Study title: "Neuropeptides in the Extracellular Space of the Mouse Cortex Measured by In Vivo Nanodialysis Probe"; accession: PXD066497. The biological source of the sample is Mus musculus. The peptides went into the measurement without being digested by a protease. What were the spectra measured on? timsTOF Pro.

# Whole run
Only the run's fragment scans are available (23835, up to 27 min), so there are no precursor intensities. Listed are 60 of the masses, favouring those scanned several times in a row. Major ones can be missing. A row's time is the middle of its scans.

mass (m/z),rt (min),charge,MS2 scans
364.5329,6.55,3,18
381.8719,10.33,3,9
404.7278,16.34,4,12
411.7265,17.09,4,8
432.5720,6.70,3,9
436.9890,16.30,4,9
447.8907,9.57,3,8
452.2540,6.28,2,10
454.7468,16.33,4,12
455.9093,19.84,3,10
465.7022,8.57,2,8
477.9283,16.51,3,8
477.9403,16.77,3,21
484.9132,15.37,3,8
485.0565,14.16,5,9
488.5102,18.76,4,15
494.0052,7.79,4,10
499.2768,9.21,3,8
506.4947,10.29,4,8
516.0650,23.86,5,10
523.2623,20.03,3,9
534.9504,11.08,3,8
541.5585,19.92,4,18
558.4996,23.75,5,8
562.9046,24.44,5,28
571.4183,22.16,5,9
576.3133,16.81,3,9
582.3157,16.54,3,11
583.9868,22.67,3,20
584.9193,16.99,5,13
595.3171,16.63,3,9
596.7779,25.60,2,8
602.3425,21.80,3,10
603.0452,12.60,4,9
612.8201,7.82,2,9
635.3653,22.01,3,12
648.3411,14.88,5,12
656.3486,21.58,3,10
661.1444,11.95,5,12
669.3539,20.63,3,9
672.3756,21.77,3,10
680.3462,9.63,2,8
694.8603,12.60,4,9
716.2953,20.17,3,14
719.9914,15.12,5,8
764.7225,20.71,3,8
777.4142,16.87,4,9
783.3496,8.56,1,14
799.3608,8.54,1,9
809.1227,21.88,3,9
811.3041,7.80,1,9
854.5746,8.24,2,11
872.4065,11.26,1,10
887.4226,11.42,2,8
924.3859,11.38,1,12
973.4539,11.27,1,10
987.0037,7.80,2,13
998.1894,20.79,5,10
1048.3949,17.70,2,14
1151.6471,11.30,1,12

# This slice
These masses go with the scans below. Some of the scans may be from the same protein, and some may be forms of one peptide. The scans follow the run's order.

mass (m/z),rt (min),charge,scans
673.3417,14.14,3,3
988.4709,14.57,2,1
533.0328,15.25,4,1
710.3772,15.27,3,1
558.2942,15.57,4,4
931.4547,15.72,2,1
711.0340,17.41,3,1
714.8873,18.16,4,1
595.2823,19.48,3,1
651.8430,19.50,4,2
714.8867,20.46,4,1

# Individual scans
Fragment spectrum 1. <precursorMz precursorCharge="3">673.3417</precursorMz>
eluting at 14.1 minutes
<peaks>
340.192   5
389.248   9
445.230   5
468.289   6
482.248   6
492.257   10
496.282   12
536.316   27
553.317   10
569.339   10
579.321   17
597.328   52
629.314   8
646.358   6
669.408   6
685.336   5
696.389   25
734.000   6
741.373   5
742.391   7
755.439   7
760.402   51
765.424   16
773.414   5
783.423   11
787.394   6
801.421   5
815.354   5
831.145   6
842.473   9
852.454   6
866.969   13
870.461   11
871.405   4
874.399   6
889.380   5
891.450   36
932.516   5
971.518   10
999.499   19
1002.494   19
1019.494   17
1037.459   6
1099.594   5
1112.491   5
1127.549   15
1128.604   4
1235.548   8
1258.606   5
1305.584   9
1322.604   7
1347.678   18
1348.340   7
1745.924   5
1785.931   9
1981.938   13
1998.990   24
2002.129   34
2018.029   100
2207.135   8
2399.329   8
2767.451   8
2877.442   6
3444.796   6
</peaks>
Peaks accounted for: {"y3": 389.248, "y4": 536.316, "y6": 760.402, "y7": 891.450, "y8": 1019.494, "y10": 1235.548, "y11": 1322.604, "b4": 496.282, "b5": 597.328, "b6": 696.389, "b7": 783.423, "b8": 870.461, "b9": 999.499, "b10": 1127.549, "b11": 1258.606, "y6-H2O": 742.391, "y7-NH3": 874.399, "y8-NH3": 1002.494, "y11-NH3": 1305.584, "b5-H2O": 579.321, "b6-NH3^2": 340.192, "b7-H2O": 765.424, "b8-H2O": 852.454, "a4": 468.289}
Matches: {"REPITVSSEQMSHFRTL": "99%"}

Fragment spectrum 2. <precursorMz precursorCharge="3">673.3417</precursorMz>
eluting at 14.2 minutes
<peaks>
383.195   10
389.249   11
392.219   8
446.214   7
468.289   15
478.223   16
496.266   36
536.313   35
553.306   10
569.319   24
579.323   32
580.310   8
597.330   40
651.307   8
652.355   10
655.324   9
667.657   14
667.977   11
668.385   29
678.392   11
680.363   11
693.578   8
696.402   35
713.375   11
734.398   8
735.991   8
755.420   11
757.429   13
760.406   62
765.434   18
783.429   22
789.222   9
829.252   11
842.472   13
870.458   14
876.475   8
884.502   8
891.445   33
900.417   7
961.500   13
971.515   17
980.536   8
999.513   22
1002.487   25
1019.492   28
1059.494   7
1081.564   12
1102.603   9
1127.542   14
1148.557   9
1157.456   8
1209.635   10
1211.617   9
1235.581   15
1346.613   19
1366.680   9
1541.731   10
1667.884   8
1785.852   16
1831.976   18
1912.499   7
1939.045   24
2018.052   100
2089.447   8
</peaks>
The same precursor as scan 1 and at about the same time. Shared peaks include that scan's b8, b9, b10, y3, y4, y6, y7 and y8.
Peaks accounted for: {"y3": 389.249, "y4": 536.313, "y6": 760.406, "y7": 891.445, "y8": 1019.492, "y9": 1148.557, "y10": 1235.581, "b3": 383.195, "b5": 597.330, "b6": 696.402, "b7": 783.429, "b7^2": 392.219, "b8": 870.458, "b9": 999.513, "b10": 1127.542, "b15": 1785.852, "y8-NH3": 1002.487, "b5-H2O": 579.323, "b5-NH3": 580.310, "b6-H2O": 678.392, "b7-H2O": 765.434, "a8": 842.472, "a9": 971.515, "precursor-NH3^3": 667.657}
Matches: {"REPITVSSEQMSHFRTL": "99%"}

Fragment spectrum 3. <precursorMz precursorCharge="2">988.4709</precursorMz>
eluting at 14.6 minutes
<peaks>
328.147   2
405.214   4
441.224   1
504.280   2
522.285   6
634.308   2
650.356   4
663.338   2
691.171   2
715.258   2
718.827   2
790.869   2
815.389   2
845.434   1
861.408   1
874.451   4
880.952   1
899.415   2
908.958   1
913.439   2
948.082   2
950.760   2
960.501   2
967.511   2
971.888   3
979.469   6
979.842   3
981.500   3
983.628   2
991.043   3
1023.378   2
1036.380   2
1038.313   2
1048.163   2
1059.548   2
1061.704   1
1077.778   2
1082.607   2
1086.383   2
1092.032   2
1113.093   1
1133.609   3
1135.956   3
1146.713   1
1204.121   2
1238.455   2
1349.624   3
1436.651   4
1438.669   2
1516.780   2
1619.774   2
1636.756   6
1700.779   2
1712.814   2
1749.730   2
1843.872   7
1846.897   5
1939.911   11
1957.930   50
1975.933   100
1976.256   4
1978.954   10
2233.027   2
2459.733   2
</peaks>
Peaks accounted for: {"y5": 650.356, "y7": 874.451, "y11": 1349.624, "y12": 1436.651, "y12^2": 718.827, "y14": 1636.756, "y16": 1846.897, "b4": 441.224, "b14^2": 815.389, "b16": 1843.872, "b5-H2O": 522.285, "b15-H2O": 1712.814, "b16-H2O^2": 913.439, "precursor-H2O^2": 979.469, "precursor": 1975.933}
Matches: {"EPITVSSEQMSHFRTLN": "99%"}

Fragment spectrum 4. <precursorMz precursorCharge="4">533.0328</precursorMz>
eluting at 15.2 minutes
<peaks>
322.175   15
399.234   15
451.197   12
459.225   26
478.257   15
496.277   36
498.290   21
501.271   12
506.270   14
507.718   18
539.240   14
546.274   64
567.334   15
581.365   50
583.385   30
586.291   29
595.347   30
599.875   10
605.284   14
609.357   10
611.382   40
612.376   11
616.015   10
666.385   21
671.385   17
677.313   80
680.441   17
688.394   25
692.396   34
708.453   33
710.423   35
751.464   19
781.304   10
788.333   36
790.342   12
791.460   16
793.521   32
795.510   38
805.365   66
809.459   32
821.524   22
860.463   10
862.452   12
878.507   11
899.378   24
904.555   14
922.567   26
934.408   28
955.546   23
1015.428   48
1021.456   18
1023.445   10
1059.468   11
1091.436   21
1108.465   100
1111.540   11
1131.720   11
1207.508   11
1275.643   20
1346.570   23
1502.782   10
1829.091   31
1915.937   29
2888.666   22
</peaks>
Peaks accounted for: {"y4": 546.274, "y5": 677.313, "y6": 805.365, "y7": 934.408, "y8": 1021.456, "y9": 1108.465, "b5": 611.382, "b6": 708.453, "b7": 821.524, "b8": 922.567, "y6-NH3": 788.333, "y9-NH3": 1091.436, "b8-H2O": 904.555, "a5": 583.385, "a6": 680.441, "a7": 793.521, "int(LRE)": 399.234, "int(PITVS)": 498.290}
Matches: {"IVLREPITVSSEQMSHFR": "99%"}

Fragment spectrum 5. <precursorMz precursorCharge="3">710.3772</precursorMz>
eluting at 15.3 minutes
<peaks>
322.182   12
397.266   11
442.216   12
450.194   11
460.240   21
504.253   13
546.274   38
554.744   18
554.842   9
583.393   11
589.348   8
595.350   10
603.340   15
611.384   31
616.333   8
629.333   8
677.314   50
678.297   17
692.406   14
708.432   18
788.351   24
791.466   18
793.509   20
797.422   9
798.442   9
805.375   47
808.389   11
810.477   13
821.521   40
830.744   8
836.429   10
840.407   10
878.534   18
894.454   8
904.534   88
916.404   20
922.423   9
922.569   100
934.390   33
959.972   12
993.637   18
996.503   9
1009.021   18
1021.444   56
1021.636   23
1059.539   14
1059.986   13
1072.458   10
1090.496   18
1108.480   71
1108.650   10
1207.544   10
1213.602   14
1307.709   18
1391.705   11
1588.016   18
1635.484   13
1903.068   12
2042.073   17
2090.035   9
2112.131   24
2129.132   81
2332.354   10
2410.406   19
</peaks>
Same neutral mass as scan 4, in a different charge state and at about the same time. Shared peaks include scan 4's b5, b7, b8, y4, y5, y6, y8 and y9.
Peaks accounted for: {"y2": 322.182, "y4": 546.274, "y5": 677.314, "y6": 805.375, "y8": 1021.444, "y9": 1108.480, "y9^2": 554.744, "y10": 1207.544, "b5": 611.384, "b6": 708.432, "b7": 821.521, "b8": 922.569, "b9": 1021.636, "b10^2": 554.842, "y3-NH3": 442.216, "y6-NH3": 788.351, "y7-H2O": 916.404, "b11-H2O^2": 589.348, "b12-NH3": 1307.709, "a5": 583.393, "a9": 993.637}
Matches: {"IVLREPITVSSEQMSHFR": "99%"}

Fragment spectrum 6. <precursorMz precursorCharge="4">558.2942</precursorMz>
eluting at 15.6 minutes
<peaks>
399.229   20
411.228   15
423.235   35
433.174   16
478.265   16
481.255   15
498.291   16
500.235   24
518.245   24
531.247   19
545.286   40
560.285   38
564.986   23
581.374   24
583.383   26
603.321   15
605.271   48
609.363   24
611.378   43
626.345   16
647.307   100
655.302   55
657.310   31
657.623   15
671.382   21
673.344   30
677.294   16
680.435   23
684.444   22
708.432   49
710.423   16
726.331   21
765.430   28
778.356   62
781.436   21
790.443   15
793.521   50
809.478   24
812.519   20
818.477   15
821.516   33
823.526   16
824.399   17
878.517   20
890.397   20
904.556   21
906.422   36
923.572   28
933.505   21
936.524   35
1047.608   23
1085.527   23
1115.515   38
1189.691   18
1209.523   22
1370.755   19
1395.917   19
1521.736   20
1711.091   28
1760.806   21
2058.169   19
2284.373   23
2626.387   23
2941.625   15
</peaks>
Against scan 5, the neutral mass is about 101.04 Da heavier. The peaks in common include scan 5's b5, b6 and b7. Shifted by that mass, divided by the ion's charge: that scan's y5 to 778.356 (y6 here), y6 to 906.422 (y7 here), y9 to 1209.523 (y10 here), y9^2 to 605.271 (y10^2 here).
Peaks accounted for: {"y3": 423.235, "y4": 560.285, "y6": 778.356, "y7": 906.422, "y8^2": 518.245, "y10": 1209.523, "y10^2": 605.271, "y17^3": 673.344, "b5": 611.378, "b6": 708.432, "b7": 821.516, "b16^3": 603.321, "b8-H2O": 904.556, "a7": 793.521, "int(PITVS)": 498.291}
Matches: {"IVLREPITVSSEQMSHFRT": "99%"}

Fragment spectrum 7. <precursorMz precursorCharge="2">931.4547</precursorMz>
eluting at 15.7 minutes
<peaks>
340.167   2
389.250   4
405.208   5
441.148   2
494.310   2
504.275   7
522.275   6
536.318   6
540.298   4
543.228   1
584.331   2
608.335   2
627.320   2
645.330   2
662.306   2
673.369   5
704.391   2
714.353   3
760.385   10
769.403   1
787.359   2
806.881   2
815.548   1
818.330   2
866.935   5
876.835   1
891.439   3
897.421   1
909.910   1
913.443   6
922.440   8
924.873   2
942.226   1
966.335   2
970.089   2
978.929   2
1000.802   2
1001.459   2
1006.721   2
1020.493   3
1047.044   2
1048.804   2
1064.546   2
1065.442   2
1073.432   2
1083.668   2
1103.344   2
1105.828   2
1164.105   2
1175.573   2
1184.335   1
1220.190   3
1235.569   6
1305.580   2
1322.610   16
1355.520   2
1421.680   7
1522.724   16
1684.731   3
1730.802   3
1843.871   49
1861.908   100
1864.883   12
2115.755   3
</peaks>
Against scan 3, this peptide measures about 114.03 Da lighter. Shifted by that mass: scan 3's y5 to 536.318 (y4 here), y11 to 1235.569 (y10 here), y12 to 1322.610 (y11 here), y14 to 1522.724 (y13 here).
Peaks accounted for: {"y3": 389.250, "y4": 536.318, "y5": 673.369, "y7": 891.439, "y10": 1235.569, "y11": 1322.610, "y12": 1421.680, "y13": 1522.724, "y15^2": 866.935, "b5": 540.298, "b6": 627.320, "b7": 714.353, "b15": 1730.802, "y11-NH3": 1305.580, "b14-NH3^2": 806.881, "precursor-H2O^2": 922.440, "precursor": 1861.908}
Matches: {"EPITVSSEQMSHFRTL": "99%"}

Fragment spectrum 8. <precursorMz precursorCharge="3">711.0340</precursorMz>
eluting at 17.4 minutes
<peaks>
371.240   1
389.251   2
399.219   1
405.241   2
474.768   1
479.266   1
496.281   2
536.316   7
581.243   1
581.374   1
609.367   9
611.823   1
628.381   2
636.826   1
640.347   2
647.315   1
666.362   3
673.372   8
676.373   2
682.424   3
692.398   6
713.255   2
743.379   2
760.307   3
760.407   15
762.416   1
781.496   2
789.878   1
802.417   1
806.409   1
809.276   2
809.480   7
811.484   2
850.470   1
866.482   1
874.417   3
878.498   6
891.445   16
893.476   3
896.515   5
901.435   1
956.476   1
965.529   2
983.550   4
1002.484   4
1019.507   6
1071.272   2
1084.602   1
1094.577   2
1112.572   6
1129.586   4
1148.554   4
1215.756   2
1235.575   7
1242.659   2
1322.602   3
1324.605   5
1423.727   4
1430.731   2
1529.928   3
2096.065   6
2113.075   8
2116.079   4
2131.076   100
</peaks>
Relative to scan 1, this peptide measures about 113.08 Da heavier. Recurring here: scan 1's y3, y4, y6, y7, y8, y10 and y11. Moved by the same mass: scan 1's b4 to 609.367 (b5 here), b6 to 809.480 (b7 here), b7 to 896.515 (b8 here), b8 to 983.550 (b9 here), b9 to 1112.572 (b10 here).
Peaks accounted for: {"y3": 389.251, "y4": 536.316, "y5": 673.372, "y6": 760.407, "y7": 891.445, "y8": 1019.507, "y9": 1148.554, "y10": 1235.575, "y11": 1322.602, "b4": 496.281, "b5": 609.367, "b7": 809.480, "b7^2": 405.241, "b8": 896.515, "b9": 983.550, "b10": 1112.572, "y6-NH3": 743.379, "y7-NH3": 874.417, "y8-NH3": 1002.484, "b4-NH3": 479.266, "b6-H2O": 692.398, "b8-H2O": 878.498, "b9-H2O": 965.529, "b10-H2O": 1094.577, "b11-H2O^2": 611.823, "b14-NH3^2": 789.878, "a3": 371.240, "a5": 581.374, "precursor": 2131.076}
Matches: {"LREPITVSSEQMSHFRTL": "99%"}

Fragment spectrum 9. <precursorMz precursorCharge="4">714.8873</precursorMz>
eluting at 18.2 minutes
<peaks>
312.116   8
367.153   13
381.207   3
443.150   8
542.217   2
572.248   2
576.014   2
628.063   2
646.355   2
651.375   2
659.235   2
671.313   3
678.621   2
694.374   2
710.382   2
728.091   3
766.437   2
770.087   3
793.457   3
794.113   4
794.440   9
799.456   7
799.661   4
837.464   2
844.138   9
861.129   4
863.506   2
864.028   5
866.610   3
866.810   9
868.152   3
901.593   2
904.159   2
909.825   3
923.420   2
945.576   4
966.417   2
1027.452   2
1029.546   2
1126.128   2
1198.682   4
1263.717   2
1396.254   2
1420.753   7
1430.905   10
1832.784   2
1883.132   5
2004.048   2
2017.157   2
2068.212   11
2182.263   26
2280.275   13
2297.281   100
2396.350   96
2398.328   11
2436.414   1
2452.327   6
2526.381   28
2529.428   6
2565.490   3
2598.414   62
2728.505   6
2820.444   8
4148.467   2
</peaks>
Peaks accounted for: {"y3": 381.207, "y15^2": 863.506, "y15^3": 576.014, "y16^3": 628.063, "y17": 2068.212, "y18": 2182.263, "y18^3": 728.091, "y19": 2297.281, "y19^3": 766.437, "y20": 2396.350, "y20^2": 1198.682, "y20^3": 799.456, "y22": 2598.414, "y22^3": 866.810, "y23^3": 909.825, "y19-NH3": 2280.275, "b3-H2O": 312.116, "b4-H2O": 443.150, "b5-H2O": 542.217, "precursor-H2O^4": 710.382}
Matches: {"EEAMVDNWRPAQPLKNRKIKASFK": "90%"}

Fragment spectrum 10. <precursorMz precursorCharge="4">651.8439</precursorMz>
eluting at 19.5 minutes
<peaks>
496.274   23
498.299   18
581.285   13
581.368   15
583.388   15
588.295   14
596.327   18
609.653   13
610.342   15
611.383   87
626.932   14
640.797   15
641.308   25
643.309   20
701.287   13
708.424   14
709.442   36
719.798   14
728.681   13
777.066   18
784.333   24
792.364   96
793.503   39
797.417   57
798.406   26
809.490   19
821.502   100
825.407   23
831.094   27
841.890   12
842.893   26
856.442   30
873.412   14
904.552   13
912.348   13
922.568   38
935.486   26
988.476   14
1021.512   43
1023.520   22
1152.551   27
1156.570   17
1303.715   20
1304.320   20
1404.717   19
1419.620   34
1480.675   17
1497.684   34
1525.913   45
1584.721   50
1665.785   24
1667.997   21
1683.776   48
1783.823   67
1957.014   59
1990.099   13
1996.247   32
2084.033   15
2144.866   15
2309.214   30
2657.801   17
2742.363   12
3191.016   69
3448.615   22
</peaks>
Against scan 6, this peptide measures about 374.20 Da heavier. Shared peaks include that scan's b5, b6 and b7. Shifted by that mass, divided by the ion's charge: scan 6's y3 to 797.417 (y6 here), y6 to 1152.551 (y9 here), y10^2 to 792.364 (y13^2 here).
Peaks accounted for: {"y6": 797.417, "y8": 1021.512, "y9": 1152.551, "y10^2": 640.797, "y13^2": 792.364, "y14^2": 841.890, "y15": 1783.823, "y21^3": 831.094, "b5": 611.383, "b6": 708.424, "b7": 821.502, "b8": 922.568, "y14-NH3": 1665.785, "y17-H2O^2": 988.476, "b8-H2O": 904.552, "a5": 583.388, "int(VLRE)": 498.299}
Matches: {"IVLREPITVSSEQMSHFRTLNF": "90%"}

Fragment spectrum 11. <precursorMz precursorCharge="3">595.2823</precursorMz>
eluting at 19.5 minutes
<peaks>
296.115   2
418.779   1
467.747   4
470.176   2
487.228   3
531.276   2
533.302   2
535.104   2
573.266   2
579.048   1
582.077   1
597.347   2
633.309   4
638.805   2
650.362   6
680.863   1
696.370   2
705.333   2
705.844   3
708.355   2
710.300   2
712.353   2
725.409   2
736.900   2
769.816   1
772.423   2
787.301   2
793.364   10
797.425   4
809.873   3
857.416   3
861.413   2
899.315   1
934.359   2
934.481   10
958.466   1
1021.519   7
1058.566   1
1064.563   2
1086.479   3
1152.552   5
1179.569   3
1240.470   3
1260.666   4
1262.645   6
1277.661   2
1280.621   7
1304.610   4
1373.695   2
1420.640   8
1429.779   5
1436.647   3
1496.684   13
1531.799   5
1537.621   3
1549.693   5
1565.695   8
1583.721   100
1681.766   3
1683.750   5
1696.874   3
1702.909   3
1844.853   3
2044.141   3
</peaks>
Relative to scan 10, the neutral mass is about 820.52 Da lighter. Recurring here: scan 10's y6, y8 and y9.
Peaks accounted for: {"y5": 650.362, "y6": 797.425, "y7": 934.481, "y7^2": 467.747, "y8": 1021.519, "y9": 1152.552, "y10": 1280.621, "y11^2": 705.333, "y12": 1496.684, "y13": 1583.721, "b14^2": 809.873, "y13-H2O": 1565.695}
Matches: {"TVSSEQMSHFRTLNF": "99%"}

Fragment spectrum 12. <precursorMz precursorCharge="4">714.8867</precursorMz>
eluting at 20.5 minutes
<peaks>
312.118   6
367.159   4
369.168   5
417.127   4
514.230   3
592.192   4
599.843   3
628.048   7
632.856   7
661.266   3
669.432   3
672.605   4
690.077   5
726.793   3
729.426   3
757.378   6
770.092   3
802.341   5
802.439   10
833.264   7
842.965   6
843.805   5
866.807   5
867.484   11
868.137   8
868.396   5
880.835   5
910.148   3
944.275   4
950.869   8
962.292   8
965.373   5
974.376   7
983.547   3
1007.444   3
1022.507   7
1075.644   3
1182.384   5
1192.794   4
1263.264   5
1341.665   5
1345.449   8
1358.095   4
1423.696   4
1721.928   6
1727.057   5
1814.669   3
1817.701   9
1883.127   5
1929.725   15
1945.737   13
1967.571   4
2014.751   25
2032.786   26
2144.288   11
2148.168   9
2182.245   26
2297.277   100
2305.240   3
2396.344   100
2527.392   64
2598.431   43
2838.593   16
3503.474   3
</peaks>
The same precursor as scan 9, but 2 min later. The peaks in common include that scan's y16^3, y18, y19, y20, y22 and y22^3.
Peaks accounted for: {"y16^3": 628.048, "y17^3": 690.077, "y18": 2182.245, "y19": 2297.277, "y20": 2396.344, "y21": 2527.392, "y22": 2598.431, "y22^3": 866.807, "b20^3": 802.439, "b3-H2O": 312.118}
Matches: {"EEAMVDNWRPAQPLKNRKIKASFK": "90%"}

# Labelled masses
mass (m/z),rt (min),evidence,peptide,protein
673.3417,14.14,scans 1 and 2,REPITVSSEQMSHFRTL,Ca2
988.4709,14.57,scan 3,EPITVSSEQMSHFRTLN,Ca2
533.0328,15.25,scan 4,IVLREPITVSSEQMSHFR,Ca2
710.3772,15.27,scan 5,IVLREPITVSSEQMSHFR,Ca2
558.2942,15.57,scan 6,IVLREPITVSSEQMSHFRT,Ca2
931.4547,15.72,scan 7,EPITVSSEQMSHFRTL,Ca2
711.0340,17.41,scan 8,LREPITVSSEQMSHFRTL,Ca2
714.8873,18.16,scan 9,EEAMVDNWRPAQPLKNRKIKASFK,Ca2
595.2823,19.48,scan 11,TVSSEQMSHFRTLNF,Ca2
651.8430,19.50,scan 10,IVLREPITVSSEQMSHFRTLNF,Ca2
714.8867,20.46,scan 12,EEAMVDNWRPAQPLKNRKIKASFK,Ca2

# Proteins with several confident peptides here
- Scans 1, 2, 3, 4, 5, 6, 7, 8, 9, 10, 11 and 12: 9 peptides of Carbonic anhydrase 2 (Ca2, P00920). These scans cover residues 209-230 and 237-260 of its 260 residues.